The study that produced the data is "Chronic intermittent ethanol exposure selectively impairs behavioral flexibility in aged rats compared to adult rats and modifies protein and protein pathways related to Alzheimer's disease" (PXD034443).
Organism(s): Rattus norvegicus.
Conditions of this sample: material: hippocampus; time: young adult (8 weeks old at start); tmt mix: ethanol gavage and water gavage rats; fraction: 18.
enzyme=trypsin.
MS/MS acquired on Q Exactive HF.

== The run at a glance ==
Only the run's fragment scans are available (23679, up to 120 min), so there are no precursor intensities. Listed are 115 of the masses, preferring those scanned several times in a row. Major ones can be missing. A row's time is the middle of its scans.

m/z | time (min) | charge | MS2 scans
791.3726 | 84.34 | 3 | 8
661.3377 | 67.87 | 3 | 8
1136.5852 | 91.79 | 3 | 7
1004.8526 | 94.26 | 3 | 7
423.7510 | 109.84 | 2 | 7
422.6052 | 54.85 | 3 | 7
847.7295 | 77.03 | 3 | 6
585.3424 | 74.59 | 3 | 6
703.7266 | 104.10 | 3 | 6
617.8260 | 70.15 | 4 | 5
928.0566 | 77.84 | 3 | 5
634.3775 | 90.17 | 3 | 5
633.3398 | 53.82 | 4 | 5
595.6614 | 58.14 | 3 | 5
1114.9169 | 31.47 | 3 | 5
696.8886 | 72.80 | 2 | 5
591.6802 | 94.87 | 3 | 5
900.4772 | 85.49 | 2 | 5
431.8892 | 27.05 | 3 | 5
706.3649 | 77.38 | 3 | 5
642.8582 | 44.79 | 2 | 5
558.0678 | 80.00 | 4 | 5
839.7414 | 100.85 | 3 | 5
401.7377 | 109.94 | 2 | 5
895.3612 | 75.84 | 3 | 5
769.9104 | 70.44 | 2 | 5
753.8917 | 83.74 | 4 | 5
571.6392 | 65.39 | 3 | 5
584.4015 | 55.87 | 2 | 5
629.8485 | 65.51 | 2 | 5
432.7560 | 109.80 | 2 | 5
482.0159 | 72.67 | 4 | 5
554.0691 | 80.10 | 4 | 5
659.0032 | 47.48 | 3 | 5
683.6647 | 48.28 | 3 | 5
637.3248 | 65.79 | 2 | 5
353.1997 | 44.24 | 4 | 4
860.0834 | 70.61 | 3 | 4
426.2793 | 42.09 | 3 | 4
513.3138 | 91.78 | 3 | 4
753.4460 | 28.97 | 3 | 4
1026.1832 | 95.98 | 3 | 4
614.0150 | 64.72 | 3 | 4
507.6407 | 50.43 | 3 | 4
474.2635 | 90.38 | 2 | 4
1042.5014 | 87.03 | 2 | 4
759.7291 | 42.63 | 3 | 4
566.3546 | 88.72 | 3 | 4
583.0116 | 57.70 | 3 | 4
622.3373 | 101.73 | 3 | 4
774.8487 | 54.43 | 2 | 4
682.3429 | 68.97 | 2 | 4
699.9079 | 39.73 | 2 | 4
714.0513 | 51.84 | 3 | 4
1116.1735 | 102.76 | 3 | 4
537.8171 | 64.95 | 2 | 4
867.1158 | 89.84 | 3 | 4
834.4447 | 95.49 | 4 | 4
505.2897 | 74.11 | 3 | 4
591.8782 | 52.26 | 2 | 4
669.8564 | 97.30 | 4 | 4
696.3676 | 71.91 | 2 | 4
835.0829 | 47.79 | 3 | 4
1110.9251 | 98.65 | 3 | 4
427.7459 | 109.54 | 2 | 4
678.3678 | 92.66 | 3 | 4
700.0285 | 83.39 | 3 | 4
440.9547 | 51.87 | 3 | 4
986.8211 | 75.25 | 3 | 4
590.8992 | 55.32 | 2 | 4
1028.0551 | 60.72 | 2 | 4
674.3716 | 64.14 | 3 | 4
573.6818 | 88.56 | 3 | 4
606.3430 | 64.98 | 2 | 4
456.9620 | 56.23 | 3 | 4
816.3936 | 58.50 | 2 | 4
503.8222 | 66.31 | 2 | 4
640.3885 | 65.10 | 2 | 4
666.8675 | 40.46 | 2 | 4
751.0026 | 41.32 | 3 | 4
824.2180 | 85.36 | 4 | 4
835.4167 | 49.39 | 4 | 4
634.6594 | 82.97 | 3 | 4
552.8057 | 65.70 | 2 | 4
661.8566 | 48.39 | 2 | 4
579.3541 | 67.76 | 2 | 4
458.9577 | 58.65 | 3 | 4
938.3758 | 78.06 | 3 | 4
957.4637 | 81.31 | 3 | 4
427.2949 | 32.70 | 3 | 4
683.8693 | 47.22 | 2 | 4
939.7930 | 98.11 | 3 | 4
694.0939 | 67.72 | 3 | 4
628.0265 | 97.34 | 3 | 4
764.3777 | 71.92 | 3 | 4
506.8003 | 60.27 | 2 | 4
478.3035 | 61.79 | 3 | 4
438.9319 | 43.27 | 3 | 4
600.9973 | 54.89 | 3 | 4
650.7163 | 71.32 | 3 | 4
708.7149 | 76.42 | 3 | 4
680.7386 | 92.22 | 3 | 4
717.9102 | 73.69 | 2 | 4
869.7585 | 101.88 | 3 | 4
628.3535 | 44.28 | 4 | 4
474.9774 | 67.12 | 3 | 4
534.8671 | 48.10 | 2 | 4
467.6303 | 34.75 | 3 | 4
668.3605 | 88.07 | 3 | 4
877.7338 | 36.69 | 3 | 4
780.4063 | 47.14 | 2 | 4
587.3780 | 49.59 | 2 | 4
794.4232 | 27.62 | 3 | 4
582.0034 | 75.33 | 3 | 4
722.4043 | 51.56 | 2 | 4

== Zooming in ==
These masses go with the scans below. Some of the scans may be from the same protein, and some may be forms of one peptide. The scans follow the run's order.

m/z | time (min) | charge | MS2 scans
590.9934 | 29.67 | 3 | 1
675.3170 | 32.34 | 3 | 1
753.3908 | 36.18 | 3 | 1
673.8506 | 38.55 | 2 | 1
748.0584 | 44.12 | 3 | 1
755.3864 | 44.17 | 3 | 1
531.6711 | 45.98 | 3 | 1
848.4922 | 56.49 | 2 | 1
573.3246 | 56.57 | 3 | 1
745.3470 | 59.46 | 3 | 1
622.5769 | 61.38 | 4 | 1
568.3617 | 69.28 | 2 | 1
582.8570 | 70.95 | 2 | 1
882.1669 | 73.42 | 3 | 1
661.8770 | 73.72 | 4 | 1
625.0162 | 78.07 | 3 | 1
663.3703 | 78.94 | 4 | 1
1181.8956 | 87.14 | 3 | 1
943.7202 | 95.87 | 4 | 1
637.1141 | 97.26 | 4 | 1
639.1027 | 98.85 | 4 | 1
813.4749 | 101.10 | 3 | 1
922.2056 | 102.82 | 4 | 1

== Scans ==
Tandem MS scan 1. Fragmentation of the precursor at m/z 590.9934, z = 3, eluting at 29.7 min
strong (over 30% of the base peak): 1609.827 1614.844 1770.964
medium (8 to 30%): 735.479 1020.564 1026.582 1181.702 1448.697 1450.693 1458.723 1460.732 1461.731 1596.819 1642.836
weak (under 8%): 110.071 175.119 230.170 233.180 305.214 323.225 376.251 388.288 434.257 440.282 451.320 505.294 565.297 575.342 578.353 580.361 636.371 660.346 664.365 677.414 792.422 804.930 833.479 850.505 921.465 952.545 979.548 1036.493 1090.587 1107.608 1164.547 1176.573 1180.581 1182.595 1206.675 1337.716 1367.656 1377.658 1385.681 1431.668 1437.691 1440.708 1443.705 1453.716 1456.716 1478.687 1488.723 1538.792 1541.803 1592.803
Top candidate: [TMTpro]-EMVQEDQK[TMTpro]R, high, 90%
Protein: Golgi associated, gamma adaptin ear containing, ARF binding protein 1 (Gga1, A0A8I6GLY6)
Marked peaks: precursor+ 1770.964, y3+ 735.479, b6+ 1036.493, b2+ 565.297, y8+ 1337.716, y1+ 175.119, b3+ 664.365, y4+ 850.505, b1+ 434.257, whole tag 305.214, y6+ 1107.608, b4+ 792.422, y7+ 1206.675, b5+ 921.465, y5+ 979.548, y6-NH3+ 1090.587, b7+ 1164.547, y4-NH3+ 833.479, a3+ 636.371

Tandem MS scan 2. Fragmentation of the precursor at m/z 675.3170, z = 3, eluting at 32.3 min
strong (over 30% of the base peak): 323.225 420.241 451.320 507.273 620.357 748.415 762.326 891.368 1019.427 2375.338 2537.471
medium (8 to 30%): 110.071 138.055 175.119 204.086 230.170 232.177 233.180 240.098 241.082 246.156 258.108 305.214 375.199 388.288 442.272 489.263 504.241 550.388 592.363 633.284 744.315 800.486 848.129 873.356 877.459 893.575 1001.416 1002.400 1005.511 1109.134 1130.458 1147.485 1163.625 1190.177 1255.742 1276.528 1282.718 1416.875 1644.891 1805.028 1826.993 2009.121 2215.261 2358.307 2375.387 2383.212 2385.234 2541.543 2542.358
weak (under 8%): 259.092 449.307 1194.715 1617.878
Top candidate: [TMTpro]-N[Deamidated]SLQEQQEEEEEAR, very high, 99%
Protein: Myosin-10 (Myh10, Q9JLT0)
Marked peaks: b3+ 620.357, b2+ 507.273, y7+ 891.368, b4+ 748.415, y6+ 762.326, y8+ 1019.427, b1+ 420.241, b5+ 877.459, whole tag 305.214, y5+ 633.284, int. QE-H2O 240.098, y2+ 246.156, y9-NH3+ 1130.458, int. EE-H2O 241.082, y1+ 175.119, y8-NH3+ 1002.400, y10+ 1276.528, b2-H2O+ 489.263, y4+ 504.241, b6+ 1005.511, y7-H2O+ 873.356, y9+ 1147.485, int. QE 258.108, a3+ 592.363, y8-H2O+ 1001.416, y3+ 375.199, y6-H2O+ 744.315, int. EE 259.092

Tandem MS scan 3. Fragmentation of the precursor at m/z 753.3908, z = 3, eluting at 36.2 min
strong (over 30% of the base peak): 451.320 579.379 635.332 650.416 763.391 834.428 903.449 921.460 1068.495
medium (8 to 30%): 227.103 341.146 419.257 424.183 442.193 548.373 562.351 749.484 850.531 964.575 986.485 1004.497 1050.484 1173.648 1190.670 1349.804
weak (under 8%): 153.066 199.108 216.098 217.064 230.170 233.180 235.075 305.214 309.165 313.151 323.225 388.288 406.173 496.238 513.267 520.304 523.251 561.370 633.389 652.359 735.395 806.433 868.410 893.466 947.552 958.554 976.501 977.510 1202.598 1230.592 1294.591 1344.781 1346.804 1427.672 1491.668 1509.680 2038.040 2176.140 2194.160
Top candidate: [TMTpro]-NTDQASM[Oxidation]PENTVAQK[TMTpro], very high, 99%
Protein: Myosin-10 (Myh10, Q9JLT0)
Marked peaks: y3+ 650.416, b7+ 1068.495, b5+ 834.428, b6+ 921.460, b4+ 763.391, b3+ 635.332, y1+ 451.320, b6-H2O+ 903.449, y2+ 579.379, b7-H2O+ 1050.484, y4+ 749.484, b7-CH4SO+ 1004.497, y8+ 1190.670, int. PEN 341.146, int. PE 227.103, y6+ 964.575, y8-NH3+ 1173.648, y2-NH3+ 562.351, y5+ 850.531, int. PENT 442.193, b1+ 419.257, b2+ 520.304, int. PE-CO 199.108, whole tag 305.214, int. NT 216.098, b11-H2O+ 1491.668, a5+ 806.433, b9-CH4SO+ 1230.592, b9+ 1294.591, a6+ 893.466, b11+ 1509.680, y3-NH3+ 633.389, a4+ 735.395, y6-NH3+ 947.552, int. SM[Oxidation]-H2O 217.064, int. SM[Oxidation] 235.075, y2-H2O+ 561.370

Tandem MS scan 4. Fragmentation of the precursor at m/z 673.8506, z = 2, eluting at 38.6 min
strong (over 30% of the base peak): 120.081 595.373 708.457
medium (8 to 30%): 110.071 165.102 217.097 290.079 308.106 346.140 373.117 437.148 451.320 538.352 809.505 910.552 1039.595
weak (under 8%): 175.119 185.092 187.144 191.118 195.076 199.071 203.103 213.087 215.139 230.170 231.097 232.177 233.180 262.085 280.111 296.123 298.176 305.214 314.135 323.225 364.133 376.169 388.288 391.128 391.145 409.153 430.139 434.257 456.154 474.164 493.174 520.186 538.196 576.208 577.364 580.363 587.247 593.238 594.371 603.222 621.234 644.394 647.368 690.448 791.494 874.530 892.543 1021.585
Top candidate: FC[Carbamidomethyl]ETTIGSK[TMTpro], very high, 99%
Protein: Glycerol-3-phosphate dehydrogenase [NAD(+)] (Gpd1l, D3ZAP9)
Marked peaks: y3+ 595.373, y4+ 708.457, imm F 120.081, b2+ 308.106, y5+ 809.505, y1+ 451.320, y2+ 538.352, int. C[Carbamidomethyl]E 290.079, y6+ 910.552, b3+ 437.148, int. C[Carbamidomethyl]ET-H2O 373.117, y7+ 1039.595, int. C[Carbamidomethyl]ET 391.128, a2+ 280.111, whole tag 305.214, b5-H2O+ 621.234, y3-H2O+ 577.364, int. C[Carbamidomethyl]E-CO 262.085, b4-H2O+ 520.186, int. TT-H2O 185.092, y7-H2O+ 1021.585, b4+ 538.196, int. ET-H2O 213.087, int. TI-CO 187.144, y5-H2O+ 791.494, a3+ 409.153, int. TI 215.139, y4-H2O+ 690.448, int. TT 203.103, int. ET 231.097, y6-H2O+ 892.543

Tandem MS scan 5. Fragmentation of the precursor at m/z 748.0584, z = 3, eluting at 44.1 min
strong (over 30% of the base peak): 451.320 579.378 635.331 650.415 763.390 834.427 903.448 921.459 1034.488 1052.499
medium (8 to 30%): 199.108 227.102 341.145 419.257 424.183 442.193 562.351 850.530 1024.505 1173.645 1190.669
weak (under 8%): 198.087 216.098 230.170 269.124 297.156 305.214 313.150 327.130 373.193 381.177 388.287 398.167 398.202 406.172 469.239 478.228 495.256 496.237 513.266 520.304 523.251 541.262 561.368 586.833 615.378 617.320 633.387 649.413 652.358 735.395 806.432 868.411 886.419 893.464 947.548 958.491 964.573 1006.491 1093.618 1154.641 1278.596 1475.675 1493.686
Against scan 3, this peptide measures about 16.00 Da lighter. The peaks in common include that scan's b5+, b6+, y1+, y2+, y3+, y5+, y6+ and y8+. Shifted by that mass: that scan's b7+ to 1052.499, b9+ to 1278.596, b11+ to 1493.686.
Top candidate: [TMTpro]-NTDQASMPENTVAQK[TMTpro], very high, 99%
Protein: Myosin-10 (Myh10, Q9JLT0)
Marked peaks: y3+ 650.415, b6+ 921.459, b7+ 1052.499, b6-H2O+ 903.448, b5+ 834.427, b3+ 635.331, y1+ 451.320, b7-H2O+ 1034.488, b4+ 763.390, y2+ 579.378, int. PEN 341.145, y8+ 1190.669, a7+ 1024.505, int. PE 227.102, int. PENT 442.193, y2-NH3+ 562.351, y8-NH3+ 1173.645, b1+ 419.257, y5+ 850.530, int. PE-CO 199.108, b2+ 520.304, a6+ 893.464, y6+ 964.573, int. NT 216.098, b9+ 1278.596, y9-H2O++ 652.358, y2-H2O+ 561.368, b11-H2O+ 1475.675, a5+ 806.432, whole tag 305.214, y3-NH3+ 633.387, b3-H2O+ 617.320, b11+ 1493.686, a4+ 735.395, int. PENTV 541.262, int. NT-H2O 198.087, y6-NH3+ 947.548, y7+ 1093.618, y8-H2O++ 586.833

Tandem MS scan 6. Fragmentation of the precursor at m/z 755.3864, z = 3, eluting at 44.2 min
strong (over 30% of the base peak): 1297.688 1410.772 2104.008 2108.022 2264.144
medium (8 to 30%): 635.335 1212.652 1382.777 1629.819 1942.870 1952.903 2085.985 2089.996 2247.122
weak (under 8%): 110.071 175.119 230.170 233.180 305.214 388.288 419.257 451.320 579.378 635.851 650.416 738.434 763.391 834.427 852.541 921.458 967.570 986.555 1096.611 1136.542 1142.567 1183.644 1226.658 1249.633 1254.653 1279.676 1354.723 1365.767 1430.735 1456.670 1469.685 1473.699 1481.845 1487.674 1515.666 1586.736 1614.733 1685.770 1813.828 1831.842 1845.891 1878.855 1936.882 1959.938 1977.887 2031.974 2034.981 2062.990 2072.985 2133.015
Top candidate: [TMTpro]-NTDQASMPENTVAQK[TMTpro] and a sodium ion in place of a proton (+21.982 Da), position not fixed by the fragments, low, 40%
Protein: Myosin-10 (Myh10, Q9JLT0), if the peptide is right
Marked peaks: precursor+ 2264.144, y8+ 1212.652, b3+ 635.335, y12+ 1629.819, y1+ 451.320, a11+ 1487.674, y3+ 650.416, whole tag 305.214, b11+ 1515.666, b13+ 1685.770, b14+ 1813.828, b12+ 1614.733, a12+ 1586.736, y14+ 1845.891, b6+ 921.458, b5+ 834.427, b4+ 763.391, b1+ 419.257, y10+ 1430.735, y2+ 579.378

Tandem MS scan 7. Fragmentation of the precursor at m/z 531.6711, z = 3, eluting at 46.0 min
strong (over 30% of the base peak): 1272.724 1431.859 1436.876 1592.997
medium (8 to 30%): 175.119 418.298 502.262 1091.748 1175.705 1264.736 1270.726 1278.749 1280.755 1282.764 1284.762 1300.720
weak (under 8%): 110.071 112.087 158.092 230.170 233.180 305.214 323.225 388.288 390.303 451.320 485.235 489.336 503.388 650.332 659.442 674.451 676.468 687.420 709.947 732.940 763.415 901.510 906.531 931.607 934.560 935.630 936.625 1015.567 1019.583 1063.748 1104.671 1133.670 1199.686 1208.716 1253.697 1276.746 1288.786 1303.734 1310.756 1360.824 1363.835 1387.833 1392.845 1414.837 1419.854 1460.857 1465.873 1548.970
Top candidate: [TMTpro]-LAGLK[TMTpro]PTER, very high, 99%
Protein: Vacuolar protein sorting-associated protein 18 homolog (Vps18, F7F0E9)
Marked peaks: precursor+ 1592.997, b1+ 418.298, y1+ 175.119, b5+ 1091.748, y8+ 1175.705, y4+ 502.262, y7+ 1104.671, whole tag 305.214, y4-NH3+ 485.235, a1+ 390.303, b4+ 659.442, b8++ 709.947, b2+ 489.336, a5+ 1063.748, y5+ 934.560, y1-NH3+ 158.092, imm R-NH3 112.087

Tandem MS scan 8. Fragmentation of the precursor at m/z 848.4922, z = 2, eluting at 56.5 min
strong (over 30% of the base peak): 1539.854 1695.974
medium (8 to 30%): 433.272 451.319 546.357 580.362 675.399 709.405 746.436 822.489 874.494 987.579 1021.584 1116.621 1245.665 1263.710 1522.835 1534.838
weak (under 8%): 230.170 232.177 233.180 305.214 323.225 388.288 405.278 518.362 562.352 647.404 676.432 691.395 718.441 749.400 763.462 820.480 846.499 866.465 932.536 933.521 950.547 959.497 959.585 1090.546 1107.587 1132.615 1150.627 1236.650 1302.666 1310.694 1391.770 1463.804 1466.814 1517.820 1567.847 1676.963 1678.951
Top candidate: [TMTpro]-QLEAQLEEK[TMTpro], very high, 99%
Protein: Liprin-alpha-3 (Ppfia3, Q91Z79)
Marked peaks: precursor+ 1695.974, b5+ 874.494, b1+ 433.272, b3+ 675.399, y6+ 1021.584, b4+ 746.436, y1+ 451.319, y4+ 822.489, b7+ 1116.621, b6+ 987.579, y3+ 709.405, y2+ 580.362, b8+ 1245.665, y8+ 1263.710, b2+ 546.357, y7+ 1150.627, whole tag 305.214, y5+ 950.547, a1+ 405.278, a5+ 846.499, a3+ 647.404, a2+ 518.362, y5-NH3+ 933.521, a4+ 718.441, y3-H2O+ 691.395, y2-H2O+ 562.352, a6+ 959.585, y5-H2O+ 932.536, y7-H2O+ 1132.615

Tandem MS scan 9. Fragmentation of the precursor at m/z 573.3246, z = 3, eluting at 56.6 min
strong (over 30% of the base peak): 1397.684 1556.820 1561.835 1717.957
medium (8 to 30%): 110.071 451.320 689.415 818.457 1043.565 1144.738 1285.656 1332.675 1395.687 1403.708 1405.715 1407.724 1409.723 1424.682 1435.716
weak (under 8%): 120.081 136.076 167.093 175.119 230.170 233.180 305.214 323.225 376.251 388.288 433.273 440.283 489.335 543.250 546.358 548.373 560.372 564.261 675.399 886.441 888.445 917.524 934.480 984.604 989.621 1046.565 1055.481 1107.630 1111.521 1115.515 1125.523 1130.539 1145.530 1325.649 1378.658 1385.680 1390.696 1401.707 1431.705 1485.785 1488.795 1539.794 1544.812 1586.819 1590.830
Top candidate: unassigned

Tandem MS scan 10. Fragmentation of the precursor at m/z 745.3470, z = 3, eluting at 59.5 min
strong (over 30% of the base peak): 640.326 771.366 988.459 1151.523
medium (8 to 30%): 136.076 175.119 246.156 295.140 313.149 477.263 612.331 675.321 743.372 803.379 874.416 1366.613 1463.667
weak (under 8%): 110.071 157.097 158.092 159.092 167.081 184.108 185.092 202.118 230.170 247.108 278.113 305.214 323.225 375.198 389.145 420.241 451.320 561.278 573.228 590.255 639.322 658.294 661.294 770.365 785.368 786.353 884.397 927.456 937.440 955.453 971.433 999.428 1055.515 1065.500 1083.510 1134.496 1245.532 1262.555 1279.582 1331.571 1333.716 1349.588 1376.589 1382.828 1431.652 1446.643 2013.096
Top candidate: [TMTpro]-DGYMPSQYNAQNWEAR, very high, 99%
Protein: Glutathione synthetase (Gss, P46413)
Marked peaks: b4+ 771.366, b3+ 640.326, y8+ 988.459, y9+ 1151.523, y7+ 874.416, a3+ 612.331, imm Y 136.076, y6+ 803.379, a4+ 743.372, y5+ 675.321, b2+ 477.263, y2+ 246.156, int. PSQ 313.149, int. PSQ-H2O 295.140, y12+ 1463.667, y1+ 175.119, y11+ 1366.613, y4+ 561.278, b7+ 1083.510, b1+ 420.241, y10-NH3+ 1262.555, y10+ 1279.582, b6+ 955.453, y9-NH3+ 1134.496, b6-H2O+ 937.440, y6-NH3+ 786.353, y3+ 375.198, y8-NH3+ 971.433, int. PS 185.092, int. PS-CO 157.097, y11-NH3+ 1349.588, int. PS-H2O 167.081, y5-NH3+ 658.294, y12-NH3+ 1446.643, b7-H2O+ 1065.500, int. YN 278.113, y1-NH3+ 158.092, a7+ 1055.515, whole tag 305.214, imm W 159.092, b10+ 1431.652, y6-H2O+ 785.368, a6+ 927.456, int. PSQYNA 661.294, int. PSQYN 590.255

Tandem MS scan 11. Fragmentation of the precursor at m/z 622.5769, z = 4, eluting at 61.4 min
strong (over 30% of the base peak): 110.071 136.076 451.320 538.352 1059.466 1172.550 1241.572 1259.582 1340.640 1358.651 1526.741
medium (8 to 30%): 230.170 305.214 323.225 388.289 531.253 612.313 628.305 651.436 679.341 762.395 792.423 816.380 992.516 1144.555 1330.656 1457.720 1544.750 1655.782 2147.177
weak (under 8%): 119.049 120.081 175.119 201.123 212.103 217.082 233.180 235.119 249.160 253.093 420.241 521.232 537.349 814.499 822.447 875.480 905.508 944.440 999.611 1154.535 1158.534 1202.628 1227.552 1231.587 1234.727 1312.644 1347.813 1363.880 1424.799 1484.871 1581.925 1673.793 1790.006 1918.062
Top candidate: [TMTpro]-HDSGDQDISVVSEYISK[TMTpro], very high, 99%
Protein: 5'-nucleotidase (Nt5e, P21588)
Marked peaks: y2+ 538.352, b9-H2O+ 1241.572, b9+ 1259.582, imm Y 136.076, b10-H2O+ 1340.640, b7+ 1059.466, b10+ 1358.651, b8+ 1172.550, y1+ 451.320, b12-H2O+ 1526.741, imm H 110.071, b11+ 1457.720, y3+ 651.436, a10+ 1330.656, a8+ 1144.555, whole tag 305.214, b13-H2O+ 1655.782, b12+ 1544.750, b5+ 816.380, b13+ 1673.793, b6+ 944.440, b7-H2O++ 521.232, y4+ 814.499, a9+ 1231.587, b8-H2O+ 1154.535, int. SE 217.082, int. IS 201.123

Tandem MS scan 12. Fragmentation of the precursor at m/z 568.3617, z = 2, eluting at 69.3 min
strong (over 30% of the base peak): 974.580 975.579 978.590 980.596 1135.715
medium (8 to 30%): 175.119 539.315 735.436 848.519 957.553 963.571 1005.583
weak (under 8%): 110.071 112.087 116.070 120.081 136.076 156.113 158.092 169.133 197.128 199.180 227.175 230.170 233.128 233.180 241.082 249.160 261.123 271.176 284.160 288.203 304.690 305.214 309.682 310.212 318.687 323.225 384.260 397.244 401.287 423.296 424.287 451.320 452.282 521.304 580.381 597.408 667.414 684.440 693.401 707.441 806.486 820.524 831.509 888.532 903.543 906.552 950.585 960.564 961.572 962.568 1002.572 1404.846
Top candidate: [TMTpro]-FSPVLIR, very high, 99%
Protein: Vacuolar protein sorting-associated protein 18 homolog (Vps18, F7F0E9)
Marked peaks: precursor+ 1135.715, y1+ 175.119, b4+ 735.436, b5+ 848.519, b2+ 539.315, imm F 120.081, y5+ 597.408, b1+ 452.282, y6+ 684.440, a4+ 707.441, y2-NH3+ 271.176, y5-NH3+ 580.381, int. PVL 310.212, b2-H2O+ 521.304, y3-NH3+ 384.260, whole tag 305.214, y1-NH3+ 158.092, a5+ 820.524, int. SPVL 397.244, y2+ 288.203, int. SPV 284.160, y3+ 401.287, a1+ 424.287, y6-NH3+ 667.414, imm R-NH3 112.087, int. PVLI 423.296

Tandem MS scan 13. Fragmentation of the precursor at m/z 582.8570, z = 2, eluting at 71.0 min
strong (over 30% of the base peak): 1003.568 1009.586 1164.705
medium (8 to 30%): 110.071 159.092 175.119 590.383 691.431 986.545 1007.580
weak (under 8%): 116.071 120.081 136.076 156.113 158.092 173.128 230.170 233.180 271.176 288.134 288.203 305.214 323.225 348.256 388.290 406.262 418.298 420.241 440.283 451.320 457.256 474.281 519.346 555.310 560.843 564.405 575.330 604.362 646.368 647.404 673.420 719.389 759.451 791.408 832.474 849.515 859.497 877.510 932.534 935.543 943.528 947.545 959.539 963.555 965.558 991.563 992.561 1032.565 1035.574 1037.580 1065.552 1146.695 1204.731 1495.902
Top candidate: [TMTpro]-TLATWLR, very high, 99%
Protein: Bcl-2-related ovarian killer protein (Bok, Q792S6)
Marked peaks: precursor+ 1164.705, y1+ 175.119, b4+ 691.431, imm W 159.092, b3+ 590.383, b4-H2O+ 673.420, y2-NH3+ 271.176, b5+ 877.510, b5-H2O+ 859.497, b2+ 519.346, whole tag 305.214, y6+ 759.451, a5+ 849.515, b1+ 406.262, y1-NH3+ 158.092, y3-NH3+ 457.256, y5+ 646.368, y3+ 474.281, y2+ 288.203, y4+ 575.330

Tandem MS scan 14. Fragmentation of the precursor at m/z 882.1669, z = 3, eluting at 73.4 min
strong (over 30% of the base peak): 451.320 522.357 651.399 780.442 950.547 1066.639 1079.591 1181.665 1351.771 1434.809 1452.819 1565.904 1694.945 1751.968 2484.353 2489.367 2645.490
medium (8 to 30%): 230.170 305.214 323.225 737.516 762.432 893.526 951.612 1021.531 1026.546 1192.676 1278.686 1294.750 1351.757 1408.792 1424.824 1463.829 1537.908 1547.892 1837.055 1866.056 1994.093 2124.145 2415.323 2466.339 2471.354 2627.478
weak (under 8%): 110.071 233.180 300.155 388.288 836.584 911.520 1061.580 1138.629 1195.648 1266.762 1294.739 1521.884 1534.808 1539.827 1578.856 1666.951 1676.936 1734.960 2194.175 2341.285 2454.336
Top candidate: [TMTpro]-K[TMTpro]VDDDLGTIEGLEEAK[TMTpro], very high, 99%
Protein: Myosin-10 (Myh10, Q9JLT0)
Marked peaks: b8+ 1452.819, b5+ 1181.665, b11+ 1751.968, b8-H2O+ 1434.809, y6+ 950.547, b10+ 1694.945, y4+ 780.442, y1+ 451.320, y7+ 1079.591, y2+ 522.357, b7+ 1351.771, y3+ 651.399, b9+ 1565.904, b4+ 1066.639, b3+ 951.612, b6+ 1294.750, b9-H2O+ 1547.892, a8+ 1424.824, b13+ 1994.093, y5+ 893.526, b1+ 737.516, y8+ 1192.676, a9+ 1537.908, whole tag 305.214, y4-H2O+ 762.432, y11+ 1463.829, b2+ 836.584, b10-H2O+ 1676.936, y12+ 1578.856, a6+ 1266.762, b15+ 2194.175, y7-H2O+ 1061.580, a10+ 1666.951, int. IEG 300.155

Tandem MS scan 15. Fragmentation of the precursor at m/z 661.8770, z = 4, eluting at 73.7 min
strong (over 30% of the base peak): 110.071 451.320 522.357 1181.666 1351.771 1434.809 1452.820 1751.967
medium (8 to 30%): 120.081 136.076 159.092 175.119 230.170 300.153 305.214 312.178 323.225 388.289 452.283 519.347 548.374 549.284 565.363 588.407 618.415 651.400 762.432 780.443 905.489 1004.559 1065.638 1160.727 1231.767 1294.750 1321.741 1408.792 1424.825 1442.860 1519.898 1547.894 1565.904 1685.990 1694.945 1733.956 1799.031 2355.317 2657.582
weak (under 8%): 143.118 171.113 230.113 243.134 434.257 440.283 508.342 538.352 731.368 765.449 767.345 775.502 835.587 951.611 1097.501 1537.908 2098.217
The same neutral mass as scan 14, at another charge and at about the same time. The peaks in common include scan 14's b8+, b9+, b10+, b11+, y1+, y2+, y3+ and y4+.
Top candidate: [TMTpro]-K[TMTpro]VDDDLGTIEGLEEAK[TMTpro], very high, 99%
Protein: Myosin-10 (Myh10, Q9JLT0)
Marked peaks: b8+ 1452.820, b8-H2O+ 1434.809, y1+ 451.320, b11+ 1751.967, b5+ 1181.666, b7+ 1351.771, y2+ 522.357, y3+ 651.400, b10+ 1694.945, b6+ 1294.750, b9+ 1565.904, y4+ 780.443, b9-H2O+ 1547.894, whole tag 305.214, a8+ 1424.825, b11-H2O+ 1733.956, y4-H2O+ 762.432, int. IEG 300.153, int. IE 243.134, int. LG-CO 143.118, b3+ 951.611, a9+ 1537.908, int. LG 171.113

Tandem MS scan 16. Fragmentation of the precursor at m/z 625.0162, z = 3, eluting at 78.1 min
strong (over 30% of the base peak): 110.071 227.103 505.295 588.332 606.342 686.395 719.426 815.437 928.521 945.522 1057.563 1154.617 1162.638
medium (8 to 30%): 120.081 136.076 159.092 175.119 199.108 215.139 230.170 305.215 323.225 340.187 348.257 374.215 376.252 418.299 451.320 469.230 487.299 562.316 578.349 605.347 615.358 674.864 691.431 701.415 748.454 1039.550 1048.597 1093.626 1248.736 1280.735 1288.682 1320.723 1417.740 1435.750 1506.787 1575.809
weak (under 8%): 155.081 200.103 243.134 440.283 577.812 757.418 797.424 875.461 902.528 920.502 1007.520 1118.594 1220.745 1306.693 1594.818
Top candidate: [TMTpro]-AETLPEIEAQLAQR, very high, 99%
Protein: Liprin-alpha-3 (Ppfia3, Q91Z79)
Marked peaks: b4+ 719.426, b3+ 606.342, y7+ 815.437, y8+ 928.521, y6+ 686.395, int. PE 227.103, y10+ 1154.617, b6+ 945.522, y9+ 1057.563, b3-H2O+ 588.332, b2+ 505.295, y5+ 615.358, int. PE-CO 199.108, y1+ 175.119, a4+ 691.431, b4-H2O+ 701.415, y3+ 374.215, y4+ 487.299, b1+ 376.252, y9-H2O+ 1039.550, int. TL 215.139, whole tag 305.215, int. LPE 340.187, int. PEIE 469.230, a1+ 348.257, a3+ 578.349, int. EI 243.134, y7-H2O+ 797.424, int. AQ 200.103, y10++ 577.812

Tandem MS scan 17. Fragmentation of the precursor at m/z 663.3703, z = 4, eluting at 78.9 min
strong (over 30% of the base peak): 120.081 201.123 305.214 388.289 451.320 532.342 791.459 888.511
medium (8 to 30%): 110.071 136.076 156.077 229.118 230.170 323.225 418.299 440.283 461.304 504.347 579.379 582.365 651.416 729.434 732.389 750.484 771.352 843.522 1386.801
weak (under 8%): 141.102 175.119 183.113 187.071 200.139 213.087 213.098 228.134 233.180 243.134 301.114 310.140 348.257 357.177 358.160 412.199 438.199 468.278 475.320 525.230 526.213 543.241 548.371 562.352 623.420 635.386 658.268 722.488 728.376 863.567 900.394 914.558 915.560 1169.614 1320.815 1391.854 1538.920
Top candidate: DLEGENIEIVFAK[TMTpro]PPDQK[TMTpro], very high, 99%
Protein: Heterogeneous nuclear ribonucleoprotein Q (Syncrip, Q7TP47)
Marked peaks: y5+ 888.511, imm F 120.081, a2+ 201.123, whole tag 305.214, y1+ 451.320, y4+ 791.459, int. FAK[TMTpro] 651.416, y2+ 579.379, b2+ 229.118, int. AK[TMTpro] 504.347, b7+ 771.352, int. VFAK[TMTpro] 750.484, b8+ 900.394, y6+ 1320.815, y8+ 1538.920, y2-NH3+ 562.352, b6+ 658.268, int. GEN 301.114, int. LE 243.134, int. ENI 357.177, int. EG 187.071, b5-H2O+ 526.213, y7+ 1391.854, int. NI-CO 200.139, int. PD 213.087, int. PPD 310.140, int. NI 228.134, int. PPDQ 438.199, b3+ 358.160

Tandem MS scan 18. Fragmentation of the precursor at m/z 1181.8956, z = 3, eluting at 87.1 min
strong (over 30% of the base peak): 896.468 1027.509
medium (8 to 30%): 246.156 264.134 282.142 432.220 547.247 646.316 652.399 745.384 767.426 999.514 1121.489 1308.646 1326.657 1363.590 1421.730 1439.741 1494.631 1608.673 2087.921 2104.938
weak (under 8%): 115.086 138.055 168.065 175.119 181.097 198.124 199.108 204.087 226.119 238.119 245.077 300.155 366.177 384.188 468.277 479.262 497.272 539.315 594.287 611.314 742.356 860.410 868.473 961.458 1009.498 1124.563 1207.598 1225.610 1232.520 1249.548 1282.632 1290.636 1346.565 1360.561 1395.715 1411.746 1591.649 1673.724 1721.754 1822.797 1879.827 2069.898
Top candidate: [TMTpro]-YALDEMPTTLPQGTINMNQC[Carbamidomethyl]TDVVDGEAR, very high, 99%
Protein: Myosin phosphatase Rho interacting protein (Mprip, A0A0G2JUR5)
Marked peaks: b6+ 1027.509, b5+ 896.468, y19+ 2104.938, y4+ 432.220, b4+ 767.426, b9-H2O+ 1308.646, y14+ 1608.673, y12+ 1363.590, y7+ 745.384, b10-H2O+ 1421.730, b10+ 1439.741, y10+ 1121.489, y6+ 646.316, y5+ 547.247, b3+ 652.399, y19-NH3+ 2087.921, a6+ 999.514, b9+ 1326.657, y2+ 246.156, y13+ 1494.631, b1+ 468.277, b2+ 539.315, int. PQ 226.119, y11+ 1249.548, y9+ 961.458, b8+ 1225.610, y8+ 860.410, y17+ 1879.827, y15+ 1721.754, int. PT-H2O 181.097, int. PQGT 384.188, int. PQGTIN 611.314, y1+ 175.119, a5+ 868.473, y14-NH3+ 1591.649, y11-NH3+ 1232.520, b8-H2O+ 1207.598, b6-H2O+ 1009.498, y12-NH3+ 1346.565, a10+ 1411.746, int. ALD 300.155, int. PQGTI 497.272, int. DE 245.077, b7+ 1124.563, y16+ 1822.797, int. PQ-CO 198.124, int. PT 199.108

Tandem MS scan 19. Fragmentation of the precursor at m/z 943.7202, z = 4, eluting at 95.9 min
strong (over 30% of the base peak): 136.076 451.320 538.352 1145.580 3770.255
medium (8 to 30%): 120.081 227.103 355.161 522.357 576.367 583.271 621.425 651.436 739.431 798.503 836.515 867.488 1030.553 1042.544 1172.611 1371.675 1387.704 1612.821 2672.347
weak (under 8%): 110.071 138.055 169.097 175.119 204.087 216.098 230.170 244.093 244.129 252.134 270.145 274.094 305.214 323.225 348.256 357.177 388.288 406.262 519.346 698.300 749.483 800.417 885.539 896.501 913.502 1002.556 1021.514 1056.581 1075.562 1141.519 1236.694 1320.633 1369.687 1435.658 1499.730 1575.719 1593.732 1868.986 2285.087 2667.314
Top candidate: [TMTpro]-TLGYQYDPEQLDLAENMVSQN[Deamidated]DGSFISK[TMTpro], high, 95%
Protein: Nectin-1 (Nectin1, A6J3U6)
Marked peaks: b7+ 1145.580, y2+ 538.352, y1+ 451.320, imm Y 136.076, y3+ 651.436, b5+ 867.488, b4+ 739.431, b6+ 1030.553, b3+ 576.367, int. PEQLD 583.271, y4+ 798.503, int. PEQ 355.161, imm F 120.081, y10+ 1387.704, y8+ 1172.611, b11+ 1612.821, b9+ 1371.675, int. PE 227.103, b2+ 519.346, b1+ 406.262, whole tag 305.214, int. SQ 216.098, y10-H2O+ 1369.687, y5+ 885.539, b10+ 1499.730, int. QLD 357.177, int. EN 244.093, a6+ 1002.556

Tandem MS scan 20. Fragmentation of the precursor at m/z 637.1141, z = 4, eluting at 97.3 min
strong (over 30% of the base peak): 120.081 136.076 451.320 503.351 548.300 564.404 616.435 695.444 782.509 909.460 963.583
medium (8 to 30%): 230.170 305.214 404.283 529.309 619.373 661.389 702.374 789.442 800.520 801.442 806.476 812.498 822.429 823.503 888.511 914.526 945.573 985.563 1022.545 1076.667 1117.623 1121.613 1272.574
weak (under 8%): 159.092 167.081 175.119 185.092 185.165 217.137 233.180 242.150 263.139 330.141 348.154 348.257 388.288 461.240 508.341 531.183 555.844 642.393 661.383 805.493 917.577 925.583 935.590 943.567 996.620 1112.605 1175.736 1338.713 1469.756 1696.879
Top candidate: [TMTpro]-VVLPSYLVNGGDGFQMIK[TMTpro], very high, 99%
Protein: 5'-nucleotidase (Nt5e, P21588)
Marked peaks: y1+ 451.320, b3+ 616.435, imm Y 136.076, y2+ 564.404, b5-H2O+ 782.509, b6+ 963.583, imm F 120.081, y3+ 695.444, b2+ 503.351, b5+ 800.520, b6-H2O+ 945.573, b7+ 1076.667, b1+ 404.283, whole tag 305.214, y4+ 823.503, y4-NH3+ 806.476, int. PS-H2O 167.081, b8+ 1175.736, a6+ 935.590, y4-H2O+ 805.493, int. PS 185.092, int. PSY 348.154, int. LPSY 461.240

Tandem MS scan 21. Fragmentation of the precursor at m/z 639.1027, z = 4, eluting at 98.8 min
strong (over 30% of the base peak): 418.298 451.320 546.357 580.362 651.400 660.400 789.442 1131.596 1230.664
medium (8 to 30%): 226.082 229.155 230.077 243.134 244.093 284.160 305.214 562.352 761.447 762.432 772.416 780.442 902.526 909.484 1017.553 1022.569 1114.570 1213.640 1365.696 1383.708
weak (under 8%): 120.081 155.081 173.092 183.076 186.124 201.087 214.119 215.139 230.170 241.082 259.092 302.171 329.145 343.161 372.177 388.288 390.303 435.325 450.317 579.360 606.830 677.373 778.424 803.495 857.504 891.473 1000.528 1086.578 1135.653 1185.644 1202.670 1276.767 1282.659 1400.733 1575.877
Top candidate: [TMTpro]-LQNELDNVSTLLEEAEK[TMTpro], very high, 99%
Protein: Myosin-10 (Myh10, Q9JLT0)
Marked peaks: b4+ 789.442, y1+ 451.320, b8+ 1230.664, y2+ 580.362, b2+ 546.357, b3+ 660.400, y3+ 651.400, b1+ 418.298, b7+ 1131.596, y4+ 780.442, b6+ 1017.553, y2-H2O+ 562.352, b5+ 902.526, y5+ 909.484, whole tag 305.214, b4-NH3+ 772.416, y6+ 1022.569, int. STL-H2O 284.160, int. DN 230.077, b8-NH3+ 1213.640, int. NE 244.093, b7-NH3+ 1114.570, int. EL 243.134, int. NE-H2O 226.082, a4+ 761.447, y4-H2O+ 762.432, y5-H2O+ 891.473, int. EA-CO 173.092, int. EA 201.087, b6-NH3+ 1000.528, int. EE 259.092, int. LDN 343.161, int. TL 215.139, a1+ 390.303, int. DNV 329.145, int. NV-CO 186.124, b10-H2O+ 1400.733, int. EE-H2O 241.082, int. LEE 372.177, a8+ 1202.670, int. STL 302.171, y7+ 1135.653, int. NV 214.119, int. EA-H2O 183.076

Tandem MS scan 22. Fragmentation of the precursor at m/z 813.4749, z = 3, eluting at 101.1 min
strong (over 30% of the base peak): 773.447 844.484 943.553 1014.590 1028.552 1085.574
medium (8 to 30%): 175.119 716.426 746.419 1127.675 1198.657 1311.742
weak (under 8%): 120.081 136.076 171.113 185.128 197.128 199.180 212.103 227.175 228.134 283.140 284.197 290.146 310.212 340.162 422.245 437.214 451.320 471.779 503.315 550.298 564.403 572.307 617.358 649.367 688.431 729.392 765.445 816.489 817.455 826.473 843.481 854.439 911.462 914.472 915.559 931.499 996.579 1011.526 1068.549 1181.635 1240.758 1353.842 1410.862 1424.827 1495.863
Top candidate: [TMTpro]-PTGGVGAVALLIGPNAPVIFDR, very high, 99%
Protein: Hydroxymethylglutaryl-CoA synthase, cytoplasmic (Hmgcs1, P17425)
Marked peaks: b7+ 844.484, y10+ 1085.574, b9+ 1014.590, b8+ 943.553, y9+ 1028.552, b6+ 773.447, y11+ 1198.657, y6+ 746.419, b10+ 1127.675, b5+ 716.426, y12+ 1311.742, y1+ 175.119, b4+ 617.358, y7+ 817.455, b11+ 1240.758, y8+ 931.499, y10-NH3+ 1068.549, y13+ 1424.827, y3+ 437.214, int. PNA 283.140, a8+ 915.559, int. PN 212.103, y4+ 550.298, int. GPNA 340.162, a5+ 688.431, a7+ 816.489, y14+ 1495.863, y5+ 649.367, int. LL-CO 199.180, y9-NH3+ 1011.526, y6-NH3+ 729.392, y8-NH3+ 914.472, int. PV 197.128, int. AV 171.113, b12+ 1353.842, y2+ 290.146, imm F 120.081, b7-H2O+ 826.473, b2+ 503.315, int. VGA 228.134, b9-H2O+ 996.579, int. LL 227.175, y11-NH3+ 1181.635, int. VAL 284.197, int. PVIFD 572.307, int. PVI 310.212, int. AL 185.128, b13+ 1410.862

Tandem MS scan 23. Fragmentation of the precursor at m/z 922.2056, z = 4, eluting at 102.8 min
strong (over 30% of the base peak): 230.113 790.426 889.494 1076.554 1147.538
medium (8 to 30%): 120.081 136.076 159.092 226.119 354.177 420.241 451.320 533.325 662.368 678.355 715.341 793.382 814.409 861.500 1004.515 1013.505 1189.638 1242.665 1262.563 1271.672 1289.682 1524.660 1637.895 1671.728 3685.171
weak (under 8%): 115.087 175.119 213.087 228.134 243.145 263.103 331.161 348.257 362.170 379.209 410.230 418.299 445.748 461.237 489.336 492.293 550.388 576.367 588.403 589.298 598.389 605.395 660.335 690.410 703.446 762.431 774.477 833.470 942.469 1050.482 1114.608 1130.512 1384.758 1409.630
Top candidate: [TMTpro]-DIEQVPQQPTYVQALFDFDPQEDGELGFR, very high, 99%
Protein: Growth factor receptor-bound protein 2 (Grb2, P62994)
Marked peaks: y10+ 1147.538, b5+ 889.494, b4+ 790.426, b3+ 662.368, y6+ 678.355, int. PQQ 354.177, imm F 120.081, int. PQ 226.119, b2+ 533.325, y11+ 1262.563, b8+ 1242.665, y7+ 793.382, b1+ 420.241, a5+ 861.500, y13+ 1524.660, imm Y 136.076, int. PQQPTY 715.341, y14+ 1671.728, y12+ 1409.630, y10-NH3+ 1130.512, y1+ 175.119, y4+ 492.293, y9+ 1050.482, a4+ 762.431, b7+ 1114.608, y3+ 379.209, int. PTYVQA 660.335, int. PTYVQ 589.298, int. DP 213.087, int. PTY 362.170, int. PTYV 461.237, int. FD 263.103, int. QV 228.134

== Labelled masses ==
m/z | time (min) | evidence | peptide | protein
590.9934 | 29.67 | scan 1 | [TMTpro]-EMVQEDQK[TMTpro]R | Gga1
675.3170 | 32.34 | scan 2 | [TMTpro]-N[Deamidated]SLQEQQEEEEEAR | Myh10
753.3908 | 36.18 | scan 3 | [TMTpro]-NTDQASM[Oxidation]PENTVAQK[TMTpro] | Myh10
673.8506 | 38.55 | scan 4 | FC[Carbamidomethyl]ETTIGSK[TMTpro] | Gpd1l
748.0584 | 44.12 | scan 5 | [TMTpro]-NTDQASMPENTVAQK[TMTpro] | Myh10
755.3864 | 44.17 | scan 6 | [TMTpro]-NTDQASMPENTVAQK[TMTpro] + a sodium ion in place of a proton (+21.982 Da) (site open) (only a guess) | Myh10, if the peptide is right
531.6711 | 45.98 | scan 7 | [TMTpro]-LAGLK[TMTpro]PTER | Vps18
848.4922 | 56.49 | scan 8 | [TMTpro]-QLEAQLEEK[TMTpro] | Ppfia3
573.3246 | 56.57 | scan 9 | no label | -
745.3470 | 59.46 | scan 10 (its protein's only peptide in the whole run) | [TMTpro]-DGYMPSQYNAQNWEAR | Gss (rests on one peptide)
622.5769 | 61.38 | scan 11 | [TMTpro]-HDSGDQDISVVSEYISK[TMTpro] | Nt5e
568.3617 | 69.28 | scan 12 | [TMTpro]-FSPVLIR | Vps18
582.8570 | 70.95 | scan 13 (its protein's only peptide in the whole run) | [TMTpro]-TLATWLR | Bok (rests on one peptide)
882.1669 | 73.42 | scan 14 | [TMTpro]-K[TMTpro]VDDDLGTIEGLEEAK[TMTpro] | Myh10
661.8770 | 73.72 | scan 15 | [TMTpro]-K[TMTpro]VDDDLGTIEGLEEAK[TMTpro] | Myh10
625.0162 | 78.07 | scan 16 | [TMTpro]-AETLPEIEAQLAQR | Ppfia3
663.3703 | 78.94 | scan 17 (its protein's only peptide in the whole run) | DLEGENIEIVFAK[TMTpro]PPDQK[TMTpro] | Syncrip (rests on one peptide)
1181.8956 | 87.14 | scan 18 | [TMTpro]-YALDEMPTTLPQGTINMNQC[Carbamidomethyl]TDVVDGEAR | Mprip
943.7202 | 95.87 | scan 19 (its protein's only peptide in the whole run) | [TMTpro]-TLGYQYDPEQLDLAENMVSQN[Deamidated]DGSFISK[TMTpro] | Nectin1 (rests on one peptide)
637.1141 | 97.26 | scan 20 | [TMTpro]-VVLPSYLVNGGDGFQMIK[TMTpro] | Nt5e
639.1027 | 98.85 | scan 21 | [TMTpro]-LQNELDNVSTLLEEAEK[TMTpro] | Myh10
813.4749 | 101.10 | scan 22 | [TMTpro]-PTGGVGAVALLIGPNAPVIFDR | Hmgcs1
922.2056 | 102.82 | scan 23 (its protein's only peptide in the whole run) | [TMTpro]-DIEQVPQQPTYVQALFDFDPQEDGELGFR | Grb2 (rests on one peptide)

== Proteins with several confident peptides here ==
- Scans 2, 3, 5, 14, 15 and 21: 4 peptides of Myosin-10 (Myh10, Q9JLT0). These scans cover residues 366-380, 1285-1301, 1346-1359 and 1379-1394 of its 1976 residues. Scan 6 may belong here too.
- Scans 7 and 12: 2 peptides of Vacuolar protein sorting-associated protein 18 homolog (Vps18, F7F0E9). These scans cover residues 477-485 and 598-604 of its 973 residues.
- Scans 8 and 16: 2 peptides of Liprin-alpha-3 (Ppfia3, Q91Z79). These scans cover residues 368-381 and 401-409 of its 1192 residues.
- Scans 11 and 20: 2 peptides of 5'-nucleotidase (Nt5e, P21588). These scans cover residues 497-514 and 520-536 of its 576 residues.